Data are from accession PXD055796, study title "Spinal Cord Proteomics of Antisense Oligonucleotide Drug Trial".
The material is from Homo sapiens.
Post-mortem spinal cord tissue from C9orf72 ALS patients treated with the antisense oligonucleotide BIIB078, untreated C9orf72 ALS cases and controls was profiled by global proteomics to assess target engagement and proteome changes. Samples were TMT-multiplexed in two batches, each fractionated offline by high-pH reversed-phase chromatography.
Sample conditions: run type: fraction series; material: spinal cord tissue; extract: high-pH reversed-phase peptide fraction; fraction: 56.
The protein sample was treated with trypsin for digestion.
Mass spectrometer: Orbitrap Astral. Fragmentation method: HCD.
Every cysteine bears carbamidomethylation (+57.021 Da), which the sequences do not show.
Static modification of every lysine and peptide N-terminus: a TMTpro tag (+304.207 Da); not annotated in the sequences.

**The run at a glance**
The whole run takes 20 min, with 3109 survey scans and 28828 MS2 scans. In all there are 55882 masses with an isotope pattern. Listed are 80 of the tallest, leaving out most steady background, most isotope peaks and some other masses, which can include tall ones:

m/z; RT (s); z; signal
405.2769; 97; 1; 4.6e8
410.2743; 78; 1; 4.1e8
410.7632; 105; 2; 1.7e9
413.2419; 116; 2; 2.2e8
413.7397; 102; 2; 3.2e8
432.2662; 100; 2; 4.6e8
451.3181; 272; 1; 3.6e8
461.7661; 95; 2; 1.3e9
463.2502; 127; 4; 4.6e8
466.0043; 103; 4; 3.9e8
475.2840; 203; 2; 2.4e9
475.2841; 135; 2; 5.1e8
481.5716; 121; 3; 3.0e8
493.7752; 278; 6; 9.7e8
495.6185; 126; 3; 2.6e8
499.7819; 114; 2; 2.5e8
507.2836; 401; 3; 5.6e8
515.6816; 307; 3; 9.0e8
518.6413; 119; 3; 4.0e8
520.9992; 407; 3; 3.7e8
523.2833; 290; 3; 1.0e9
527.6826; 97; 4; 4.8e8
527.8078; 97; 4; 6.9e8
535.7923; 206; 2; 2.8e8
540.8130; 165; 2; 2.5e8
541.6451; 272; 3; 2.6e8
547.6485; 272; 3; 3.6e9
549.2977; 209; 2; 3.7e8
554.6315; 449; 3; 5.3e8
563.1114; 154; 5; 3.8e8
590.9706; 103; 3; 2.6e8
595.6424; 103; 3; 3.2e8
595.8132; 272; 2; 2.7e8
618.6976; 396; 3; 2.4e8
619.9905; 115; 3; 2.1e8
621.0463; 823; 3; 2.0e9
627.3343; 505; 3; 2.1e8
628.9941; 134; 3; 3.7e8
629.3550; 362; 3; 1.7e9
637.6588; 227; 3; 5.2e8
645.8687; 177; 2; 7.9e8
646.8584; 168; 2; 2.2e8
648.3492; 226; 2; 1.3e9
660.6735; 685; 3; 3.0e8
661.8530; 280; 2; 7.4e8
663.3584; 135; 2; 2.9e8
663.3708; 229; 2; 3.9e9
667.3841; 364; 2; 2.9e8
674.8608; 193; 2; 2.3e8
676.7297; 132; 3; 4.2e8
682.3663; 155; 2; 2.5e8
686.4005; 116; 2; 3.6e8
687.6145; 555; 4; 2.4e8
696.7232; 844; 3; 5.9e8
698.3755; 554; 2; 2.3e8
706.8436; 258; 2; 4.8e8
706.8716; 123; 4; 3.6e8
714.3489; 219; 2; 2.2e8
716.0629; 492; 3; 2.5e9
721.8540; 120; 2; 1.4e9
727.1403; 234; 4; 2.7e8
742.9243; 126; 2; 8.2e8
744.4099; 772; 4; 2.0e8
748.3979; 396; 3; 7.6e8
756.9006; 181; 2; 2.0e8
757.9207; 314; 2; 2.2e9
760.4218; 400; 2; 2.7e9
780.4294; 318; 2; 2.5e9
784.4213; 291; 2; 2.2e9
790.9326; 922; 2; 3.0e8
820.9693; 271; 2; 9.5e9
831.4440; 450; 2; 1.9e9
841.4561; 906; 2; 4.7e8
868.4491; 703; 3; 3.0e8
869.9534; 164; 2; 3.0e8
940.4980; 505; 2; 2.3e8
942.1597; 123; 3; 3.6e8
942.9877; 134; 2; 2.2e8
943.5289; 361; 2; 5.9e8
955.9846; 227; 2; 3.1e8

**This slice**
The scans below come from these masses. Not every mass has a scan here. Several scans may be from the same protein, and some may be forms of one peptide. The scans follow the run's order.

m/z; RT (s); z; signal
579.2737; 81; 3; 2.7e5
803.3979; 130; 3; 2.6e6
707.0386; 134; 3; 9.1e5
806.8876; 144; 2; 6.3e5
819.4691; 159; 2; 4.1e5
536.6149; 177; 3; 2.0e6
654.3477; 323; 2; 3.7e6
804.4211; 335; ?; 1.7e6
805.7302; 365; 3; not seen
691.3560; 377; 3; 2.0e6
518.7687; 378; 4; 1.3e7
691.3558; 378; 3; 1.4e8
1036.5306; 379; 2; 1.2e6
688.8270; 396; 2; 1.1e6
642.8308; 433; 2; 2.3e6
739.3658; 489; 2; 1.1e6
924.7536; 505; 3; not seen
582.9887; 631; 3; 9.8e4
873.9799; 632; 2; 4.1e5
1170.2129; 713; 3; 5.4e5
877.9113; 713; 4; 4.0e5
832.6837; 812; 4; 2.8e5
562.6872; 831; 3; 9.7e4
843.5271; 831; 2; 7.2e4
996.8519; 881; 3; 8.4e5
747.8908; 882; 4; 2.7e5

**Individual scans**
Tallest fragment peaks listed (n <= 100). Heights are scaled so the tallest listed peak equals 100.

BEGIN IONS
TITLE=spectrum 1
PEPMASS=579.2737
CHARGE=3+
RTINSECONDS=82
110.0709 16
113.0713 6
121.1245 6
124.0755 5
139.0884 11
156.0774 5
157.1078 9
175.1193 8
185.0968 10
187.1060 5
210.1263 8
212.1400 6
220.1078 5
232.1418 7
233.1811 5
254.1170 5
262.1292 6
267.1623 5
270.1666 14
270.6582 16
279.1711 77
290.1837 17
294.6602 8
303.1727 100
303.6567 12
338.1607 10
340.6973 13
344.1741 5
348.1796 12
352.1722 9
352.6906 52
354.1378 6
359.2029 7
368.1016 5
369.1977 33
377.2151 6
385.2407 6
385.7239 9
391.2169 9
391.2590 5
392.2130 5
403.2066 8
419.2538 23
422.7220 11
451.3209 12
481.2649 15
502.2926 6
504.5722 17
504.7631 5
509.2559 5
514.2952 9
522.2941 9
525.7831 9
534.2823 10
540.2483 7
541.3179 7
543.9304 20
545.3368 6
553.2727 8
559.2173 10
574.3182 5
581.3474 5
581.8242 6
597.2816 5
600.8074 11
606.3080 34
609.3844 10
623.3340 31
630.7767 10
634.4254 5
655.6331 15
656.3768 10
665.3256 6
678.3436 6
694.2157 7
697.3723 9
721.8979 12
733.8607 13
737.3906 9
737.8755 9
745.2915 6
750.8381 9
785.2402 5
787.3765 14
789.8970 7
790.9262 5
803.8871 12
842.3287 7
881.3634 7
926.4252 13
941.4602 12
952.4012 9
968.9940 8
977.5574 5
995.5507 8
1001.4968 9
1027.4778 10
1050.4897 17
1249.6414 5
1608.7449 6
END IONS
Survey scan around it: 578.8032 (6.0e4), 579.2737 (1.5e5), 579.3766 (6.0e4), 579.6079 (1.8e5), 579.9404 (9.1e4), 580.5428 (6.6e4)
Identified fragments:
y1 +R: 175.1193
y2 +G: 232.1418
y3 +H: 369.1977
y6 +DPR: 737.3906
b1 +N: 419.2538
y1-H2O: 157.1078
y3-NH3: 352.1722
y5-NH3++: 303.1727
a1: 391.2590
a2: 522.2941
imm(H): 110.0709
What it could be:
1) NMM(ox)AACDPRHGR | 45%
2) NM(ox)MAACDPRHGR | 45%
Protein: Tubulin beta-4A chain (TUBB4A, P04350) (or a close relative)

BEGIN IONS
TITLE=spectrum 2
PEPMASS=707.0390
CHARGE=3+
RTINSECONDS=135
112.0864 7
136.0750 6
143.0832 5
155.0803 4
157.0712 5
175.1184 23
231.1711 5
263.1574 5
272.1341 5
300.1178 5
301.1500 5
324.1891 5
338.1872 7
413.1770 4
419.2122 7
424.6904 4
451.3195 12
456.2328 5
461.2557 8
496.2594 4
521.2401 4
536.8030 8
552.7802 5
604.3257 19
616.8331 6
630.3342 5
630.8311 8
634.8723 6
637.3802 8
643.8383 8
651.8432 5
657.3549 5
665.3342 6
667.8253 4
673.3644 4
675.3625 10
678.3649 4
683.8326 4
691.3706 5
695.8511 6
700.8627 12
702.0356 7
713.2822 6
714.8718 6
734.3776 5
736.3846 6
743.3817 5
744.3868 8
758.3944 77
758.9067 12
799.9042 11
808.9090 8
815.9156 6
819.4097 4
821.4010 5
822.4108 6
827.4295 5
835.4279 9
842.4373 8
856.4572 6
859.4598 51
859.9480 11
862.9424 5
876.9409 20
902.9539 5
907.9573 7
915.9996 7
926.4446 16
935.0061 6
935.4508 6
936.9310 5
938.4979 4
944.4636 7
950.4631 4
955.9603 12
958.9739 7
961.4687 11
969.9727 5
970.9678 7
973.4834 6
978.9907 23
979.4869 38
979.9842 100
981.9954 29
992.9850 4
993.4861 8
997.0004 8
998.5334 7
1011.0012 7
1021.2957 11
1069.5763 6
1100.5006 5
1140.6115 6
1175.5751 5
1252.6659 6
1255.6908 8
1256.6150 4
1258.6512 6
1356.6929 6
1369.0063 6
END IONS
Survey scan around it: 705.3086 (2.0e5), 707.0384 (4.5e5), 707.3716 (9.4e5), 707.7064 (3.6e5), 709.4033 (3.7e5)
Identified fragments:
y1 +R: 175.1184
y6: 691.3706
y8 +PA: 859.4598
y12++: 643.8383
y15++ +AAS: 758.3944
y16++ +D: 815.9156
b3 +PSD: 604.3257
b4 +A: 675.3625
b10++: 630.8311
b12++ +PA: 714.8718
b14++ +TS: 808.9090
y2-NH3: 272.1341
y6-H2O: 673.3644
y7-H2O: 744.3868
y8-NH3: 842.4373
y9-NH3: 998.5334
y10-NH3: 1069.5763
y11-NH3: 1140.6115
y13-NH3: 1356.6929
b4-H2O: 657.3549
b7-H2O: 944.4636
b14-H2O++: 799.9042
imm(R-NH3): 112.0864
What it could be:
1) PSDAASEAARPATSTLNR | 90%
Protein: Eukaryotic translation initiation factor 4 gamma 1 (EIF4G1, Q04637)

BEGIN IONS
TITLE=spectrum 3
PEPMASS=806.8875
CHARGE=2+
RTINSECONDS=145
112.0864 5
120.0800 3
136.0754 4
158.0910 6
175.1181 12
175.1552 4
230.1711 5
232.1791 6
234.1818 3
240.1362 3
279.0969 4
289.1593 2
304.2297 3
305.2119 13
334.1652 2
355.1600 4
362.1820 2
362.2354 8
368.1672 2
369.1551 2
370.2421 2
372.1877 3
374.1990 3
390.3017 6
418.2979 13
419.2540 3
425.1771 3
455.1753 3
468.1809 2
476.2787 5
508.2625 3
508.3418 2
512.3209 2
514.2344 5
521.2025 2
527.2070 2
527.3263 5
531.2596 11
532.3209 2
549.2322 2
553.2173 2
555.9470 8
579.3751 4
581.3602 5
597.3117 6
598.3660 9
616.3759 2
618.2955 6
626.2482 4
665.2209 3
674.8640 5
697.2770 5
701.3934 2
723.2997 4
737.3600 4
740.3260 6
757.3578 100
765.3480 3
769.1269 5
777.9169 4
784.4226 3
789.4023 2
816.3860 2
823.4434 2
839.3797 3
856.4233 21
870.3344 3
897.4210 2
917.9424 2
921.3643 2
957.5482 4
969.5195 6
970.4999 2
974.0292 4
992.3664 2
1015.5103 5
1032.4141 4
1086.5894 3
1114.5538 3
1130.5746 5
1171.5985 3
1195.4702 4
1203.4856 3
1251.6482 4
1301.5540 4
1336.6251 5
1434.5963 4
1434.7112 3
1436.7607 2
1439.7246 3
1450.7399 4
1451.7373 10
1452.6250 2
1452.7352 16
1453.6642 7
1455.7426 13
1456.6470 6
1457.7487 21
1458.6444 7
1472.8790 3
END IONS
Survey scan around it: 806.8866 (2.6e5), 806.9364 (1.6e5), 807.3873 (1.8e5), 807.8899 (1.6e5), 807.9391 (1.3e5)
Identified fragments:
y1 +R: 175.1181
y2 +N: 289.1593
y4 +QN: 531.2596
y6 +PE: 757.3578
y8 +CD: 1032.4141
y9 +Y: 1195.4702
b1 +I: 418.2979
b2 +Y: 581.3602
b4 +CD: 856.4233
y1-NH3: 158.0910
y4-NH3: 514.2344
y6-NH3: 740.3260
a1: 390.3017
int(PEQ): 355.1600
imm(R-NH3): 112.0864
imm(Y): 136.0754
tag ion: 305.2119
What it could be:
1) IYCDPEQNNR | 99%
Protein: Collagen alpha-1(XXI) chain (COL21A1, Q96P44)

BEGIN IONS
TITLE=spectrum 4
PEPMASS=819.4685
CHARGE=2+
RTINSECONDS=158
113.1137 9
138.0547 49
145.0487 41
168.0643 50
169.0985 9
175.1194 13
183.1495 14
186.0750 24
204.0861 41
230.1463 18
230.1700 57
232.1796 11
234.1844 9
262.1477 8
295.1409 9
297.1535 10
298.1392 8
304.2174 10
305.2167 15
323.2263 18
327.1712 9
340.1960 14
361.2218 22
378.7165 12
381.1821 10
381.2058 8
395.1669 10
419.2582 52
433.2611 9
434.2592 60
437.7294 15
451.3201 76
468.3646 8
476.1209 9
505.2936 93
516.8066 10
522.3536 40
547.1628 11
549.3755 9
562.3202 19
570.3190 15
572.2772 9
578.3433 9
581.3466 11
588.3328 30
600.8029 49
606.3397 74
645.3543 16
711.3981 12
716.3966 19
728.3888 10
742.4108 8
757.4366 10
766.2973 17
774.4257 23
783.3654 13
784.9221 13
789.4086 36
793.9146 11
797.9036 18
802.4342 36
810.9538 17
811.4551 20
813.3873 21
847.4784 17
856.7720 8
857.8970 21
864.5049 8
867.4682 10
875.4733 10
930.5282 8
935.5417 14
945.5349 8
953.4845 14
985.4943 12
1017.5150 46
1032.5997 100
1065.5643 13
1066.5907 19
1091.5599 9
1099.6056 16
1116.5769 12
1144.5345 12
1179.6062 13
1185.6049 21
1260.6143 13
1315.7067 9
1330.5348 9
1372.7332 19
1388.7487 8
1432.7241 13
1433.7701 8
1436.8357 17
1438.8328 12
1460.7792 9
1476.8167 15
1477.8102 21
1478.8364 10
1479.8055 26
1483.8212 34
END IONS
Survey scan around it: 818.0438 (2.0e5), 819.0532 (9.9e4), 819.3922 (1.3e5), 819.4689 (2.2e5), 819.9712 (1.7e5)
Identified fragments:
y1 +K: 451.3201
y2 +A: 522.3536
y5 +ENV: 864.5049
y6 +A: 935.5417
y7 +P: 1032.5997
y7++: 516.8066
b1 +E: 434.2592
b2 +A: 505.2936
b3 +T: 606.3397
b5 +PA: 774.4257
b7 +EN: 1017.5150
b8 +V: 1116.5769
y5-NH3: 847.4784
b3-H2O: 588.3328
a3: 578.3433
precursor-NH3++: 810.9538
int(PAE): 298.1392
precursor-NH3++ isotope: 811.4551
What it could be:
1) EATPAENVAK | 99%
Protein: FAST kinase domain-containing protein 5, mitochondrial (FASTKD5, Q7L8L6)

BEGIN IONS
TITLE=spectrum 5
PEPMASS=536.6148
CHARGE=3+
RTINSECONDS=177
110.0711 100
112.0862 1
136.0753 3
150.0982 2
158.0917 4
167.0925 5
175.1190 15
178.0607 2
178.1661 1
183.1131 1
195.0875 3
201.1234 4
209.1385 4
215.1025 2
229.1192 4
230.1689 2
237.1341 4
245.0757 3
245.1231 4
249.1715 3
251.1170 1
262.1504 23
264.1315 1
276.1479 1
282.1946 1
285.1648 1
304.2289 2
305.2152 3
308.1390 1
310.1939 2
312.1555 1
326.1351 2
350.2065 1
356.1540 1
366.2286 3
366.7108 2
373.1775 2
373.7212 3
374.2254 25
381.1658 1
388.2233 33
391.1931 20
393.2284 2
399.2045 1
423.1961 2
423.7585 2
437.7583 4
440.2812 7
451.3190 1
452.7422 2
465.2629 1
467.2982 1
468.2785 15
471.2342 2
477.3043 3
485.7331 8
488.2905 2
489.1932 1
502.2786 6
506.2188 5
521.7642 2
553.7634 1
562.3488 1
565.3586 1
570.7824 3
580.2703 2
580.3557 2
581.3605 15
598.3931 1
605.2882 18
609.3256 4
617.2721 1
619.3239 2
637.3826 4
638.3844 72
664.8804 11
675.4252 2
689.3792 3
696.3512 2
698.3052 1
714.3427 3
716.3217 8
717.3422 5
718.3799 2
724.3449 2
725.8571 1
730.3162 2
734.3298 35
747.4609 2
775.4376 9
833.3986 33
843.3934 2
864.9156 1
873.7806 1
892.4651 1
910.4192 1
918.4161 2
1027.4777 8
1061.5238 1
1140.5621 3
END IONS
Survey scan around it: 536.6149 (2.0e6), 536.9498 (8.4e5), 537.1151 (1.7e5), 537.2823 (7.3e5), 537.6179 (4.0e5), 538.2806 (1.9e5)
Identified fragments:
y1 +R: 175.1190
y2 +S: 262.1504
y3 +E: 391.1931
y4 +D: 506.2188
y5 +V: 605.2882
y6 +E: 734.3298
y7 +V: 833.3986
y8++ +H: 485.7331
y9 +G: 1027.4777
y10 +L: 1140.5621
y10++: 570.7824
b1 +Y: 468.2785
b2 +L: 581.3605
b3 +G: 638.3844
b4 +H: 775.4376
b4++: 388.2233
b5++ +V: 437.7583
b6++ +E: 502.2786
b8++ +VD: 609.3256
y1-NH3: 158.0917
y2-NH3: 245.1231
y4-NH3: 489.1932
y6-H2O: 716.3217
a1: 440.2812
int(GH-CO): 167.0925
int(GH): 195.0875
int(VE-CO): 201.1234
int(HV-CO): 209.1385
int(VD): 215.1025
int(VE): 229.1192
int(HV): 237.1341
int(DE): 245.0757
int(GHVE): 423.1961
imm(H): 110.0711
imm(R-NH3): 112.0862
imm(Y): 136.0753
tag ion: 305.2152
What it could be:
1) YLGHVEVDESR | 99%
Protein: Protein numb homolog (NUMB, P49757)

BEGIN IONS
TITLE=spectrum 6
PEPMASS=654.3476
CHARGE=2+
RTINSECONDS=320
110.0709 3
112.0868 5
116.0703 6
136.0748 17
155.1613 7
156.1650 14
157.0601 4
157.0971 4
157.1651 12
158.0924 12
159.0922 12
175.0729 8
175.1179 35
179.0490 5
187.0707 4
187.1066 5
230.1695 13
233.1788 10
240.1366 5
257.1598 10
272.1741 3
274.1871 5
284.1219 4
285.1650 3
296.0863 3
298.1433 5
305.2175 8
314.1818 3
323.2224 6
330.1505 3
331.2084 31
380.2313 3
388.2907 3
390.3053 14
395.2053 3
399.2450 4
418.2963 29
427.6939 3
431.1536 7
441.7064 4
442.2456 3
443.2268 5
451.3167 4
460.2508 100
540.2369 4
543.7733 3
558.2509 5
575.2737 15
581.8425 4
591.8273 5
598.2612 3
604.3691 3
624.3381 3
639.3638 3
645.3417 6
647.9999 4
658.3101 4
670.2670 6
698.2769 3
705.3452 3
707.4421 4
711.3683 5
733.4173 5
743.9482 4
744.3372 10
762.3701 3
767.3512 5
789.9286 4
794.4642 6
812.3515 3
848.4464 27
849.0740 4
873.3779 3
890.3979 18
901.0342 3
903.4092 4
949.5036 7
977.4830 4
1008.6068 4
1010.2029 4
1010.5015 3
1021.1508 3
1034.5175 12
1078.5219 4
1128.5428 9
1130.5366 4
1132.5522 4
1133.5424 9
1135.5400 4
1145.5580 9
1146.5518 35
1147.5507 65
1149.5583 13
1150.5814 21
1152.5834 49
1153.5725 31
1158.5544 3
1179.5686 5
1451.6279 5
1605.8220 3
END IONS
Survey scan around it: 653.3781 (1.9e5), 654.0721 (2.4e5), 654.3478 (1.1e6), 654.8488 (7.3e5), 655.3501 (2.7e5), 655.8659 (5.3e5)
Identified fragments:
y1 +R: 175.1179
y2 +V: 274.1871
y3 +G: 331.2084
y4 +E: 460.2508
y5 +D: 575.2737
y7 +WE: 890.3979
b1 +L: 418.2963
b2 +W: 604.3691
b3 +E: 733.4173
b4 +D: 848.4464
b5 +E: 977.4830
b6 +G: 1034.5175
y1-NH3: 158.0924
y2-NH3: 257.1598
y3-NH3: 314.1818
y4-H2O: 442.2456
y4-NH3: 443.2268
y5-NH3: 558.2509
y7-NH3: 873.3779
a1: 390.3053
precursor-H2O++: 645.3417
int(WED): 431.1536
imm(R-NH3): 112.0868
imm(W): 159.0922
What it could be:
1) LWEDEGVR | 99%
Protein: Guanine nucleotide-binding protein G(s) subunit alpha isoforms short (GNAS, P63092)

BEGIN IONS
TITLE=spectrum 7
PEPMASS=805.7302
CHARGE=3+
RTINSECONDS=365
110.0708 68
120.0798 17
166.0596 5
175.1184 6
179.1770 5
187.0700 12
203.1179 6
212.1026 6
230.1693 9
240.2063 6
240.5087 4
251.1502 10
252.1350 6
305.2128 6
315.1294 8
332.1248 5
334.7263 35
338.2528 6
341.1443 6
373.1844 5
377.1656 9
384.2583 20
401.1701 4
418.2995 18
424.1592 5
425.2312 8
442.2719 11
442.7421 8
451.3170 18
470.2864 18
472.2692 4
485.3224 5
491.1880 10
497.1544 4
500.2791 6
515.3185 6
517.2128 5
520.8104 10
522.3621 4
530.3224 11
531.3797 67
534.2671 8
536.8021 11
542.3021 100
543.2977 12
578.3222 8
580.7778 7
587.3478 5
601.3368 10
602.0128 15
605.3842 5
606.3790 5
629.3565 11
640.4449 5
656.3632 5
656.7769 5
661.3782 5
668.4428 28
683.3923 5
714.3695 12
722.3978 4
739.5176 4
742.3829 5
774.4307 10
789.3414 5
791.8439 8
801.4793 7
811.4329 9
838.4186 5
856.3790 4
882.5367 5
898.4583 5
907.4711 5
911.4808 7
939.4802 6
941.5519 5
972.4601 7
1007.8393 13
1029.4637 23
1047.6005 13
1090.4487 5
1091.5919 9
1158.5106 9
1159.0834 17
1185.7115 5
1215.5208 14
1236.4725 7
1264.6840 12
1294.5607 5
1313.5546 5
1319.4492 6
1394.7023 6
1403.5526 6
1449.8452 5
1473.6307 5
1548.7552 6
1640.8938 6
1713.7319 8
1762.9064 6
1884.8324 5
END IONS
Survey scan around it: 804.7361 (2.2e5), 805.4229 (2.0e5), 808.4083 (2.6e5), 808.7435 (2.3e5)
Identified fragments:
y1 +R: 175.1184
y5: 542.3021
y10: 1029.4637
y11 +E: 1158.5106
y12 +G: 1215.5208
y18: 1884.8324
b1 +I: 418.2995
b2 +L: 531.3797
b3 +H: 668.4428
b3++: 334.7263
b4++ +V: 384.2583
b5 +N(deam): 882.5367
b6++ +G: 470.2864
b9++ +FNG: 629.3565
y13-NH3++: 656.7769
b12-NH3++: 742.3829
a3: 640.4449
int(GE): 187.0700
int(LH): 251.1502
int(DPQ): 341.1443
imm(H): 110.0708
imm(F): 120.0798
tag ion: 305.2128
What it could be:
1) ILHVN(deam)GFNGEGGEEDPQAAR | 98%
Protein: Guanine nucleotide-binding protein G(s) subunit alpha isoforms short (GNAS, P63092)

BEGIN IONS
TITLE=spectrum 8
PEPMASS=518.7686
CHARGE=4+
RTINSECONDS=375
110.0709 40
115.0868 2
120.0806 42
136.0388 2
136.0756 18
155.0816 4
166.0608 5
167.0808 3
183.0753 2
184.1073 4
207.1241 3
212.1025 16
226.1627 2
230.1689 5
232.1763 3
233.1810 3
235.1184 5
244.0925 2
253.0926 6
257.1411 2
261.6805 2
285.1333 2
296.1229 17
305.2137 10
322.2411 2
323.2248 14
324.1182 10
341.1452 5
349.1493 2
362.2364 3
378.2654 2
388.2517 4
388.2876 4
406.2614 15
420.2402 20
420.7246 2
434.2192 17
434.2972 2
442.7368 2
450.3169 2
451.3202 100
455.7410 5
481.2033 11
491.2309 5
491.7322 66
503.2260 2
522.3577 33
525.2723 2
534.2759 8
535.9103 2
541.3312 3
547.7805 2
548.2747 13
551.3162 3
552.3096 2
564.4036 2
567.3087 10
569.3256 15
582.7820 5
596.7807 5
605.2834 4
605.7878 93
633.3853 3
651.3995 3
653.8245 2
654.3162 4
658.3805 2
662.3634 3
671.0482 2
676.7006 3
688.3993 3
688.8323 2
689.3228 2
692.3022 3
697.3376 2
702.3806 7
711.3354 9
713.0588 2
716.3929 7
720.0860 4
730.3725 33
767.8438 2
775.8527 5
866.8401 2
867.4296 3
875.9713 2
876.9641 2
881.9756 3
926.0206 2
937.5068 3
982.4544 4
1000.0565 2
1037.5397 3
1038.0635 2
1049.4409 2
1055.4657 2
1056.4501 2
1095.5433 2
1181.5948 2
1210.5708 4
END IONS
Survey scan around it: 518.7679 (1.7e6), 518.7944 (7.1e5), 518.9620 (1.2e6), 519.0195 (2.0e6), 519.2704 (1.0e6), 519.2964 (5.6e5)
Identified fragments:
y1 +K: 451.3202
y1++: 226.1627
y2 +A: 522.3577
y2++: 261.6805
y3 +E: 651.3995
b1 +D: 420.2402
b2 +F: 567.3087
b3 +Y: 730.3725
b4 +H: 867.4296
b4++: 434.2192
b5 +D: 982.4544
b5++: 491.7322
b6 +L: 1095.5433
b6++: 548.2747
b7 +D: 1210.5708
b7++: 605.7878
b8++ +P: 654.3162
b9++ +N: 711.3354
b10++ +E: 775.8527
y1-NH3: 434.2972
y3-H2O: 633.3853
b7-H2O++: 596.7807
a3: 702.3806
int(PN-CO): 184.1073
int(PN): 212.1025
int(NE): 244.0925
int(HD): 253.0926
int(PNE): 341.1452
int(HDLD): 481.2033
imm(H): 110.0709
imm(F): 120.0806
imm(Y): 136.0756
tag ion: 305.2137
What it could be:
1) DFYHDLDPNEAK | 99%
Protein: Heat shock 70 kDa protein 12A (HSPA12A, O43301)

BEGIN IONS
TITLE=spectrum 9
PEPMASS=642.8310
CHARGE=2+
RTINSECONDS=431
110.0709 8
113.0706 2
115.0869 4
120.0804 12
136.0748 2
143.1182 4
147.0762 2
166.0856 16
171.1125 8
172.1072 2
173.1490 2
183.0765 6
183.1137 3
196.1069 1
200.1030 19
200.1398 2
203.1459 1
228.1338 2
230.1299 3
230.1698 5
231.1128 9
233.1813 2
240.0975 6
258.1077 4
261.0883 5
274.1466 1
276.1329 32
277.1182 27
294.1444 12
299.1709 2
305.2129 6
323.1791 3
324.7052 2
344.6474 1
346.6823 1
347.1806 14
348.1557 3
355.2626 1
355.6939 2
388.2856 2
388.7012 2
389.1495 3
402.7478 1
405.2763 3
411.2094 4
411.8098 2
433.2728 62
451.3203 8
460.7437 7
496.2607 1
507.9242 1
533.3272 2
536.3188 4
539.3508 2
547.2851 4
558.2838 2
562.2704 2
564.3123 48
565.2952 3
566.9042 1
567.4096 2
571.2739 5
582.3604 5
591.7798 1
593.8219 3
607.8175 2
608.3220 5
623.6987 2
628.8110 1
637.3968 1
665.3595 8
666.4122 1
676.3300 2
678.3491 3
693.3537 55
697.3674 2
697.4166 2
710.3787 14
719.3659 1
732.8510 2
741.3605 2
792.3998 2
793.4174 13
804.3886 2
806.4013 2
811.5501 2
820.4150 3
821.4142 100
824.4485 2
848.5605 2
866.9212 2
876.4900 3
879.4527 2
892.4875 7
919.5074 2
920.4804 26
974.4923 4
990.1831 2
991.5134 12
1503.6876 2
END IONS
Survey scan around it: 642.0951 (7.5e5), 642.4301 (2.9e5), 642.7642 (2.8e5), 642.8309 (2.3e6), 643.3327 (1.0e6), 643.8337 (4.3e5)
Identified fragments:
y1 +F: 166.0856
y2 +Q: 294.1444
b1 +Q: 433.2728
b2 +M: 564.3123
b3 +E: 693.3537
b4 +Q: 821.4142
b5 +V: 920.4804
b6 +A: 991.5134
y2-H2O: 276.1329
y2-NH3: 277.1182
y3-NH3: 348.1557
b2-NH3: 547.2851
b3-NH3: 676.3300
b4-NH3: 804.3886
b6-NH3: 974.4923
a1: 405.2763
a2: 536.3188
a3: 665.3595
a4: 793.4174
a5: 892.4875
int(VA-CO): 143.1182
int(VA): 171.1125
int(AQ-CO): 172.1072
int(AQ): 200.1030
int(QV-CO): 200.1398
int(QV): 228.1338
int(EQ-H2O): 240.0975
int(EQ): 258.1077
int(ME): 261.0883
int(QVA): 299.1709
int(MEQ): 389.1495
imm(F): 120.0804
tag ion: 305.2129
What it could be:
1) QMEQVAQF | 99%
Protein: Transgelin (TAGLN, Q01995)

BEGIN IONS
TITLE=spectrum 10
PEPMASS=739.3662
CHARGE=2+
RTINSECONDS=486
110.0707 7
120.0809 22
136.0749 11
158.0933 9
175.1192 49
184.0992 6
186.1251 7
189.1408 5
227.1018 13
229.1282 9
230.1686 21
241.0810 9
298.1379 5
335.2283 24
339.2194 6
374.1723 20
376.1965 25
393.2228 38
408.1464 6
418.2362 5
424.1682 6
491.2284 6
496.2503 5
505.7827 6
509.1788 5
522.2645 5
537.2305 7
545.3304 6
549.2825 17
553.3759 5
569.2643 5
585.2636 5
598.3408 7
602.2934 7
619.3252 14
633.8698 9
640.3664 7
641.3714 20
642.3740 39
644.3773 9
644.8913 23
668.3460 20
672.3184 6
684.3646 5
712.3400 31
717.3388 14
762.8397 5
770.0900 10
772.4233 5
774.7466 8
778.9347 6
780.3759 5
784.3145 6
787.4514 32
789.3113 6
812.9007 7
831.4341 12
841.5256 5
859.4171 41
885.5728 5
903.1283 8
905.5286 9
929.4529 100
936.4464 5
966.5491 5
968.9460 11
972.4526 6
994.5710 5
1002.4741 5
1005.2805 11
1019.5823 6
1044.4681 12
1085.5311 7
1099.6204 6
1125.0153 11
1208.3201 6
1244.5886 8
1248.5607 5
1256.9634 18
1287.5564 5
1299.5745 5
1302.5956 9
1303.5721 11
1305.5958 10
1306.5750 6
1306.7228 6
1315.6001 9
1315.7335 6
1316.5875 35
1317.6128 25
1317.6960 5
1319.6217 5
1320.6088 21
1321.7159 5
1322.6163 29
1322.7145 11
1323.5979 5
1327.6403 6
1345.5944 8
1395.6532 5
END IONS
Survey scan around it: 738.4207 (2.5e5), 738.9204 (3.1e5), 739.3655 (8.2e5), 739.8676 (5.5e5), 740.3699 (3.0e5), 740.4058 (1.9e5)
Identified fragments:
y1 +R: 175.1192
y3 +FA: 393.2228
y4 +E: 522.2645
y5 +P: 619.3252
y7 +YF: 929.4529
y8 +D: 1044.4681
b2 +ED: 549.2825
b3 +Y: 712.3400
b4 +F: 859.4171
b6 +PE: 1085.5311
y1-NH3: 158.0933
y2-NH3: 229.1282
y3-NH3: 376.1965
y5-NH3: 602.2934
a3: 684.3646
int(FPE): 374.1723
int(YFPE): 537.2305
imm(F): 120.0809
imm(Y): 136.0749
What it could be:
1) EDYFPEFAR | 99%
Protein: Guanine nucleotide-binding protein G(s) subunit alpha isoforms short (GNAS, P63092)

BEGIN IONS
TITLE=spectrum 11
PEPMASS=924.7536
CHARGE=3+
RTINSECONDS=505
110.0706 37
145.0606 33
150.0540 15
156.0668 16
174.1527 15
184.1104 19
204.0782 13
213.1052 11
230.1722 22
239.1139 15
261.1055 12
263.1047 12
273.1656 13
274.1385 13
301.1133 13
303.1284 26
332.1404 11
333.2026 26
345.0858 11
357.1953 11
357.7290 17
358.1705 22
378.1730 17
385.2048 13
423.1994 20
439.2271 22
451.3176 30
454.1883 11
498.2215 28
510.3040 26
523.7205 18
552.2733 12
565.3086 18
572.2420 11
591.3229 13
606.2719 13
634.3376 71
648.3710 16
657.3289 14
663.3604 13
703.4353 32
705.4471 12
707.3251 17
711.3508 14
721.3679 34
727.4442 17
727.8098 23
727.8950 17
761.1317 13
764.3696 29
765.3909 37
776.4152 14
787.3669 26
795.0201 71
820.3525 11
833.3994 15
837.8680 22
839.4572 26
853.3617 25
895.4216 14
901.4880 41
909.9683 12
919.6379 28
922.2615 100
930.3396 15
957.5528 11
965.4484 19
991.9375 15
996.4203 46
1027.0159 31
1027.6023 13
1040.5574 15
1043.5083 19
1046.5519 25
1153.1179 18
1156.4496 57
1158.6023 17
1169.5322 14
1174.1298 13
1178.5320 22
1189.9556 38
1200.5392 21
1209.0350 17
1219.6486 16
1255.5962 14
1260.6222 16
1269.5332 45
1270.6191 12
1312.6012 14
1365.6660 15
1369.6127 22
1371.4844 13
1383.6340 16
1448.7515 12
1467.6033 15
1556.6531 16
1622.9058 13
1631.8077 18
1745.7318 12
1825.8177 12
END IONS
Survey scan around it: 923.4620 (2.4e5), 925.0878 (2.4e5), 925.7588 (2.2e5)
Identified fragments:
y12: 1043.5083
b3 +EAE: 634.3376
b4 +S: 721.3679
b6 +CD: 996.4203
b7 +C: 1156.4496
b8 +L: 1269.5332
b18++: 1169.5322
y2-H2O: 145.0606
y4-H2O: 303.1284
b13-NH3: 1825.8177
imm(H): 110.0706
What it could be:
1) EAESCDCLQGFQLTHSLGGGTGSG | 90%
Protein: Tubulin beta-4A chain (TUBB4A, P04350) (or a close relative)

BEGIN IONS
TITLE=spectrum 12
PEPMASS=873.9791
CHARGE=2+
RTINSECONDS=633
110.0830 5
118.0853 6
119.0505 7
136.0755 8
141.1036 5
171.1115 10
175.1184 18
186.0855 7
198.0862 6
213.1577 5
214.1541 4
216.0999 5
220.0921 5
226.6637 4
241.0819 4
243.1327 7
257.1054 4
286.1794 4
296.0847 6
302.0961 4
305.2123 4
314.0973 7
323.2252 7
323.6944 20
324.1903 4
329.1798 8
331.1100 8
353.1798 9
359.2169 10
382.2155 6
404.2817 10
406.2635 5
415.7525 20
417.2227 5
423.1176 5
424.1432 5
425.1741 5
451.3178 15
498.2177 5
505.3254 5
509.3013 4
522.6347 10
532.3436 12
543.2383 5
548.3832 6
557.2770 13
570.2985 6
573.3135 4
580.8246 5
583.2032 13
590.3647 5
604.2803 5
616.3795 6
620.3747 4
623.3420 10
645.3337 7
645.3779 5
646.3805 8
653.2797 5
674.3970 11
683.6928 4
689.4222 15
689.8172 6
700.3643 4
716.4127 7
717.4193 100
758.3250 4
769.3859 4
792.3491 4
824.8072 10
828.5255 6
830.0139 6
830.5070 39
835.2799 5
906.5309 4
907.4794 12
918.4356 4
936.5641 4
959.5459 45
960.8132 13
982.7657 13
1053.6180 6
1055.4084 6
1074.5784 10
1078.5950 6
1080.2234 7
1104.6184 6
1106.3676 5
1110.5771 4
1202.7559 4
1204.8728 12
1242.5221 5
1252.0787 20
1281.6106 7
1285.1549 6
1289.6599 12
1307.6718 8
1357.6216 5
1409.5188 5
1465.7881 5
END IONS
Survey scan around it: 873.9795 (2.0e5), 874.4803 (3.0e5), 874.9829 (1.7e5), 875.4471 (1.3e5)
Identified fragments:
y1 +V: 118.0853
b1 +V: 404.2817
b2 +Q: 532.3436
b4 +GG: 646.3805
b5 +A: 717.4193
b6 +L: 830.5070
b7 +E: 959.5459
b8 +D: 1074.5784
b10 +SQ: 1289.6599
a5: 689.4222
int(GGA): 186.0855
int(SQL): 329.1798
tag ion: 305.2123
What it could be:
1) VQGGALEDSQLVAGV | 99%
Protein: T-complex protein 1 subunit eta (CCT7, Q99832)

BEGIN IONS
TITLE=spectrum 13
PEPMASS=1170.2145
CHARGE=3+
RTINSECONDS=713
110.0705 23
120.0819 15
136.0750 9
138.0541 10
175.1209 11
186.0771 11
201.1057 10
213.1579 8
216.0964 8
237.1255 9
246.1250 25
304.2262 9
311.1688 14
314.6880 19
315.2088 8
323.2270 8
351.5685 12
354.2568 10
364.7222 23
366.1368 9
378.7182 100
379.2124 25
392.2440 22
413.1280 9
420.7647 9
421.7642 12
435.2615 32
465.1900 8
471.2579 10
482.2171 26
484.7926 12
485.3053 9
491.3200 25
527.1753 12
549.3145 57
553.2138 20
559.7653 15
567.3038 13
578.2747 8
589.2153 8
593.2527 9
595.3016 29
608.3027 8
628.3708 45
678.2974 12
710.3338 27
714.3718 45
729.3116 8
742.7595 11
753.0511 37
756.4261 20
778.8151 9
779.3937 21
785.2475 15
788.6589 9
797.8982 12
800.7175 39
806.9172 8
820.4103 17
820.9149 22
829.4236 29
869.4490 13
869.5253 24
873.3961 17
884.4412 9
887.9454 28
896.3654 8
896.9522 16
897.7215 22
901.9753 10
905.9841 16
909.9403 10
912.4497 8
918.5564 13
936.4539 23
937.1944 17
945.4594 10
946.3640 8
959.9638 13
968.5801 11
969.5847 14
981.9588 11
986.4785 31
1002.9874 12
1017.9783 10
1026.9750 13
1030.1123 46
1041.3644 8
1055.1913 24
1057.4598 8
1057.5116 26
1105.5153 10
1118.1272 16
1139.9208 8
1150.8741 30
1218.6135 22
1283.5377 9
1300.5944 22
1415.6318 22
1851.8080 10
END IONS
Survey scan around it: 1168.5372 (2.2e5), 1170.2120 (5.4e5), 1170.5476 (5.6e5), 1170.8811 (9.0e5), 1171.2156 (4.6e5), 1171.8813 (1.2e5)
Identified fragments:
y1 +R: 175.1209
y3 +CF: 482.2171
y4 +I: 595.3016
y5 +D: 710.3338
y6 +Y: 873.3961
y7 +L: 986.4785
y8 +A: 1057.5116
y10 +NE: 1300.5944
y11 +D: 1415.6318
y14 +YCI: 1851.8080
b1 +S: 392.2440
b2 +V: 491.3200
b3 +H: 628.3708
b3++: 314.6880
b4 +Q: 756.4261
b4++: 378.7182
b5 +L: 869.5253
b5++: 435.2615
b6 +V: 968.5801
b6++: 484.7926
b7++ +E: 549.3145
b10++ +NTD: 714.3718
b12++ +ET: 829.4236
y3-NH3: 465.1900
y4-NH3: 578.2747
b12-H2O++: 820.4103
b12-NH3++: 820.9149
b14-H2O++: 981.9588
int(LV): 213.1579
int(NT): 216.0964
imm(H): 110.0705
imm(F): 120.0819
imm(Y): 136.0750
b6 isotope: 969.5847
What it could be:
1) SVHQLVENTDETYCIDNEALYDICFR | 99%
Protein: Tubulin beta-4A chain (TUBB4A, P04350) (or a close relative)

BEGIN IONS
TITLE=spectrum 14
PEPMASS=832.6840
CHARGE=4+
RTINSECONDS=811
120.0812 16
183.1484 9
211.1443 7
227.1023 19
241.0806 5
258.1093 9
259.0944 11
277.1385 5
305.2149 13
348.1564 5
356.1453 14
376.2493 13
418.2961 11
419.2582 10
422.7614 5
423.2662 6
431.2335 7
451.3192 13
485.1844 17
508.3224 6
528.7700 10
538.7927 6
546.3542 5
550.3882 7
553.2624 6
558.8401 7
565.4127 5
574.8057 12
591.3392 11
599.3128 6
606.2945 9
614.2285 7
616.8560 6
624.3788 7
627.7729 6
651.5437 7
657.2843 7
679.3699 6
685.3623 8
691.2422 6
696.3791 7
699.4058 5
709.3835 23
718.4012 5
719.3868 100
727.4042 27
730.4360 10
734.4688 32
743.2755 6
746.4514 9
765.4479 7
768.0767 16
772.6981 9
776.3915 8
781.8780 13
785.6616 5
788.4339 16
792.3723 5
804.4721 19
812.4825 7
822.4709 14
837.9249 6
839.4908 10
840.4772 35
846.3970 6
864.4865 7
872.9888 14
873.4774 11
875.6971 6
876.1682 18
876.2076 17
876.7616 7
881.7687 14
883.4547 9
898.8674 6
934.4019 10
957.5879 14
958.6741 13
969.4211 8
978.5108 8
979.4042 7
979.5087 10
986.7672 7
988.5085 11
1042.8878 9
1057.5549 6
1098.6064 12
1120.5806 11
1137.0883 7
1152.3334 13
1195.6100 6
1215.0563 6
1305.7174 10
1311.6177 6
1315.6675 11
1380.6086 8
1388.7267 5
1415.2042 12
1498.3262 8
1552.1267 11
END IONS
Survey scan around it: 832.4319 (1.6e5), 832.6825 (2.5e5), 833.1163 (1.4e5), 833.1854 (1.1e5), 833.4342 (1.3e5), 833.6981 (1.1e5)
Identified fragments:
y1 +K: 451.3192
y2 +V: 550.3882
y4 +PS: 734.4688
y13++: 872.9888
b4: 727.4042
b5 +L: 840.4772
b8 +PEE: 1195.6100
y5-H2O++: 422.7614
y13-NH3++: 864.4865
y16-H2O++: 1057.5549
b4-H2O: 709.3835
b5-H2O: 822.4709
a5: 812.4825
imm(F): 120.0812
tag ion: 305.2149
y5-H2O++ isotope: 423.2662
What it could be:
1) STFSLPEEEEEPEPLVFAEQPSVK at M+1 | 90%
Protein: E3 ubiquitin-protein ligase TRAF7 (TRAF7, Q6Q0C0)

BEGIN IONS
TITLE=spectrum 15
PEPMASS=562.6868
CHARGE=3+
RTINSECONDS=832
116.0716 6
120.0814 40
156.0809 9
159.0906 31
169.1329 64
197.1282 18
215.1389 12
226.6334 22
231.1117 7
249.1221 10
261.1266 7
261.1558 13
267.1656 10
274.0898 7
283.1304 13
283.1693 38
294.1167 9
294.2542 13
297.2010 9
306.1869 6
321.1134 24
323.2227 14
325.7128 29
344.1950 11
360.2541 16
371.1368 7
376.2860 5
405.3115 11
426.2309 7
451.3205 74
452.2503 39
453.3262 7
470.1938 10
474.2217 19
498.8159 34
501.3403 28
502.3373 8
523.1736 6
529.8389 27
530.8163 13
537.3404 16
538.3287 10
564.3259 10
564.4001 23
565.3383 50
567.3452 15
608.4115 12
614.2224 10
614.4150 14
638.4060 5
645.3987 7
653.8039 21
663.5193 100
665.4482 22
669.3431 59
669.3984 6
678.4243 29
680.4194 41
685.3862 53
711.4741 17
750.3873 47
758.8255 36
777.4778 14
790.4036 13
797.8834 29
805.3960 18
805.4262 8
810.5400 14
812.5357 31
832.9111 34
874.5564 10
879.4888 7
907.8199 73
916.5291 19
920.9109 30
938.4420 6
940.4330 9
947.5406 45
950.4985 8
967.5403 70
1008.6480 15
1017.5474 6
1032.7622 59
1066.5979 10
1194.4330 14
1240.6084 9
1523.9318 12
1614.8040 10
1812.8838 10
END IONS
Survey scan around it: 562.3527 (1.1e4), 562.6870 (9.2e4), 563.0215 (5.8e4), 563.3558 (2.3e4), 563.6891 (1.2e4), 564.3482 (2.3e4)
Identified fragments:
y1 +K: 451.3205
y2 +L: 564.4001
y3 +T: 665.4482
y4 +F: 812.5357
y6 +PV: 1008.6480
b1 +M(ox): 452.2503
b2 +L: 565.3383
b3 +L: 678.4243
b5 +PV: 874.5564
b2-CH4SO: 501.3403
b4-CH4SO: 711.4741
a2: 537.3404
imm(F): 120.0814
What it could be:
1) M(ox)LLPVFTLK | 99%
Protein: BBSome complex member BBS2 (BBS2, Q9BXC9)

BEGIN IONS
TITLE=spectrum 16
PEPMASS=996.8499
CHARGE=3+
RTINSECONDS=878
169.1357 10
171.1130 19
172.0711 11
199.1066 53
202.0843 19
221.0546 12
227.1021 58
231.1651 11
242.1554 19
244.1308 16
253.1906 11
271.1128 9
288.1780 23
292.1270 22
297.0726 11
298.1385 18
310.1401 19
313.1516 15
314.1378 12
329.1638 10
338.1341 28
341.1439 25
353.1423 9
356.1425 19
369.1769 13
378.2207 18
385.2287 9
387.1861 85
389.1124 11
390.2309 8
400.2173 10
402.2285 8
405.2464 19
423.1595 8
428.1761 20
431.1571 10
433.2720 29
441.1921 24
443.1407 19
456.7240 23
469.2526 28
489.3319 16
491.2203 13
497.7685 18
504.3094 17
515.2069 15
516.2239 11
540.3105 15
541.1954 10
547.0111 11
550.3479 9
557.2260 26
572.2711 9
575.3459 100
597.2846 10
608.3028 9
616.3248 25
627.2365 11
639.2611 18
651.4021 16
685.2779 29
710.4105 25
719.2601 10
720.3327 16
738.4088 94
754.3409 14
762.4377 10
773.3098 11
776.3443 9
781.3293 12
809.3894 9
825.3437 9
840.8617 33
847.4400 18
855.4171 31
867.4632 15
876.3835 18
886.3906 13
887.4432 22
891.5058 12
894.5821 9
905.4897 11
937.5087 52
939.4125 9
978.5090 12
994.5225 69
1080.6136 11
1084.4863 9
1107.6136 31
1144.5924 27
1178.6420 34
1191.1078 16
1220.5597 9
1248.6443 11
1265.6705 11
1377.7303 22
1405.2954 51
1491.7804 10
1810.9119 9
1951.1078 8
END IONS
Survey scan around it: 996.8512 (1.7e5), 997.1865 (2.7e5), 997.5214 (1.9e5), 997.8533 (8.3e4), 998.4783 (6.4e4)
Identified fragments:
y4: 387.1861
y5 +E: 516.2239
y17: 1810.9119
b1 +Q: 433.2720
b2 +A: 504.3094
b3 +A: 575.3459
b4 +Y: 738.4088
b6 +QA: 937.5087
b7 +G: 994.5225
b8 +L: 1107.6136
b9 +A: 1178.6420
b10 +S: 1265.6705
b12 +PE: 1491.7804
y4-H2O: 369.1769
b10-NH3: 1248.6443
a4: 710.4105
int(PEA): 298.1385
int(EPE-H2O): 338.1341
int(PEN): 341.1439
int(EPE): 356.1425
int(SPEN): 428.1761
int(PENSEQ): 685.2779
What it could be:
1) QAAYQAGLASPENSEQLIIALEPEAA | 90%
Protein: Heat shock 70 kDa protein 12A (HSPA12A, O43301)

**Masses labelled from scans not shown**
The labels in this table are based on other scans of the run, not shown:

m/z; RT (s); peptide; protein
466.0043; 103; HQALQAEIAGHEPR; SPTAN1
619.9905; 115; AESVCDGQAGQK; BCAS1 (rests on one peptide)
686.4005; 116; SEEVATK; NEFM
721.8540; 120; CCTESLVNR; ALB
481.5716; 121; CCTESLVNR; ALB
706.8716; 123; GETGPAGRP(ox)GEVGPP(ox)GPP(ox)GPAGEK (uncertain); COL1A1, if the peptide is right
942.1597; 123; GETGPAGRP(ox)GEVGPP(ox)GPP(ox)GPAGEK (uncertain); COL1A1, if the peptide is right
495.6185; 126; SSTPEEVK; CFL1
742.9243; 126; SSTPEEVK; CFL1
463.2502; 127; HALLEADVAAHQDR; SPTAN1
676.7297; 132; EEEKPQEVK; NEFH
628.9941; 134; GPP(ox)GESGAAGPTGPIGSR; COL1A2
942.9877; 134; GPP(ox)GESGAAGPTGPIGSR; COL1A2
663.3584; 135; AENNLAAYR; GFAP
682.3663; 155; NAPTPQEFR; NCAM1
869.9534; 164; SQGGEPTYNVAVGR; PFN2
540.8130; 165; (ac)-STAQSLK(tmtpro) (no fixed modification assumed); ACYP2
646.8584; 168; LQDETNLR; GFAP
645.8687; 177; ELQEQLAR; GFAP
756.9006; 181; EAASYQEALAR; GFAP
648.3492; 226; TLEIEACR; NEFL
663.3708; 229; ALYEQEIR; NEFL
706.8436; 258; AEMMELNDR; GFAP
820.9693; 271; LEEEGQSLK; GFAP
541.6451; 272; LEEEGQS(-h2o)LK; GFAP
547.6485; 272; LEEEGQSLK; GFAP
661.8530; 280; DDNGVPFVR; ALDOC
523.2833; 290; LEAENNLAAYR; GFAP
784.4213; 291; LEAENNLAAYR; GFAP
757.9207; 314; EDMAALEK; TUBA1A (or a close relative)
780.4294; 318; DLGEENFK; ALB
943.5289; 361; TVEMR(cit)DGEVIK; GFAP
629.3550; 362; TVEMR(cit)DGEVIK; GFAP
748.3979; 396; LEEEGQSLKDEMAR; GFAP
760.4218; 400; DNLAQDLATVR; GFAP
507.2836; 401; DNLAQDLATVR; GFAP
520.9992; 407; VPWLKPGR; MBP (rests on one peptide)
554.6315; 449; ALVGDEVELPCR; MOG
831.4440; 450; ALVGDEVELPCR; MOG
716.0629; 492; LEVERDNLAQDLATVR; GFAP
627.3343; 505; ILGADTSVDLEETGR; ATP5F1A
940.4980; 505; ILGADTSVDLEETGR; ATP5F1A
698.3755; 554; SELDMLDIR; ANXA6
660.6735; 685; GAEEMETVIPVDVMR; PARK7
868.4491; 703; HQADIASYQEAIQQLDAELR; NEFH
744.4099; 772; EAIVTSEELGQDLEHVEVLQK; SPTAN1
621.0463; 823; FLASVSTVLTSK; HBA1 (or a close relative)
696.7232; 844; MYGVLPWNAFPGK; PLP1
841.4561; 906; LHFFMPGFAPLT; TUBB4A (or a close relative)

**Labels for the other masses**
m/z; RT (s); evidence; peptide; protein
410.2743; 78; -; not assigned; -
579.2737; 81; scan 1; NMM(ox)AACDPRHGR (site uncertain); TUBB4A (or a close relative)
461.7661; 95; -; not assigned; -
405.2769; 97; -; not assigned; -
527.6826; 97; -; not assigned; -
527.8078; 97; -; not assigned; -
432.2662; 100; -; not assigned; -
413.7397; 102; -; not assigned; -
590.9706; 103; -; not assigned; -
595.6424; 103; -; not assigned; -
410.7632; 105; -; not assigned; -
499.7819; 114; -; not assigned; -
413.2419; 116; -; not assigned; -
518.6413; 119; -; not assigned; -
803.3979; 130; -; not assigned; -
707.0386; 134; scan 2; PSDAASEAARPATSTLNR; EIF4G1
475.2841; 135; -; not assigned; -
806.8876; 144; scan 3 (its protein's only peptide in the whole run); IYCDPEQNNR; COL21A1 (rests on one peptide)
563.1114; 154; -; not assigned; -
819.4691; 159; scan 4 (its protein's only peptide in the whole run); EATPAENVAK; FASTKD5 (rests on one peptide)
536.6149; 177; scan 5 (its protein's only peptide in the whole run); YLGHVEVDESR; NUMB (rests on one peptide)
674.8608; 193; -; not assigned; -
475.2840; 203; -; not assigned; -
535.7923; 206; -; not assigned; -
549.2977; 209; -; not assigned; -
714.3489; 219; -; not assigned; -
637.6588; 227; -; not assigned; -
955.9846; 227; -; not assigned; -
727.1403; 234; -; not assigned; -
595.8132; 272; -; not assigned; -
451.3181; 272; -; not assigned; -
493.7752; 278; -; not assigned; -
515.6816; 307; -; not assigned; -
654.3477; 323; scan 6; LWEDEGVR; GNAS
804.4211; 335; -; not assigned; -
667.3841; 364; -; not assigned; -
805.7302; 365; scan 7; ILHVN(deam)GFNGEGGEEDPQAAR; GNAS
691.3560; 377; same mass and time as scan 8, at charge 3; DFYHDLDPNEAK; HSPA12A
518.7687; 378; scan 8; DFYHDLDPNEAK; HSPA12A
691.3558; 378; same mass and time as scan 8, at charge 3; DFYHDLDPNEAK; HSPA12A
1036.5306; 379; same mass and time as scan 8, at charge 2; DFYHDLDPNEAK; HSPA12A
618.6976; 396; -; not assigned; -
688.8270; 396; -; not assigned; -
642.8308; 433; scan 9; QMEQVAQF; TAGLN
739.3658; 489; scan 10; EDYFPEFAR; GNAS
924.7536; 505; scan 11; EAESCDCLQGFQLTHSLGGGTGSG; TUBB4A (or a close relative)
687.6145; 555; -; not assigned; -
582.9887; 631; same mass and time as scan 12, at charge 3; VQGGALEDSQLVAGV; CCT7
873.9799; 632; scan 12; VQGGALEDSQLVAGV; CCT7
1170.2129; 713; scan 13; SVHQLVENTDETYCIDNEALYDICFR; TUBB4A (or a close relative)
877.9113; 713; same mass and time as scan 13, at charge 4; SVHQLVENTDETYCIDNEALYDICFR; TUBB4A (or a close relative)
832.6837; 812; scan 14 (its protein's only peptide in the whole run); STFSLPEEEEEPEPLVFAEQPSVK at M+1; TRAF7 (rests on one peptide)
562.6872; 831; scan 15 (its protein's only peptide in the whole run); M(ox)LLPVFTLK; BBS2 (rests on one peptide)
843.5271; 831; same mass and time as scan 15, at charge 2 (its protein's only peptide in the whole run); M(ox)LLPVFTLK; BBS2 (rests on one peptide)
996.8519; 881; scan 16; QAAYQAGLASPENSEQLIIALEPEAA; HSPA12A
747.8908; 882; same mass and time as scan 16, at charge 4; QAAYQAGLASPENSEQLIIALEPEAA; HSPA12A
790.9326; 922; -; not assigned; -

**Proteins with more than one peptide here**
- Scans 1, 11 and 13: 3 peptides of Tubulin beta-4A chain (TUBB4A, P04350). These scans cover residues 123-146, 188-213 and 298-309 of its 444 residues. Each could also come from a close relative.
- Scans 6, 7 and 10: 3 peptides of Guanine nucleotide-binding protein G(s) subunit alpha isoforms short (GNAS, P63092). These scans cover residues 62-81, 153-160 and 309-317 of its 394 residues.
- Scans 8 and 16: 2 peptides of Heat shock 70 kDa protein 12A (HSPA12A, O43301). These scans cover residues 120-131 and 217-242 of its 675 residues.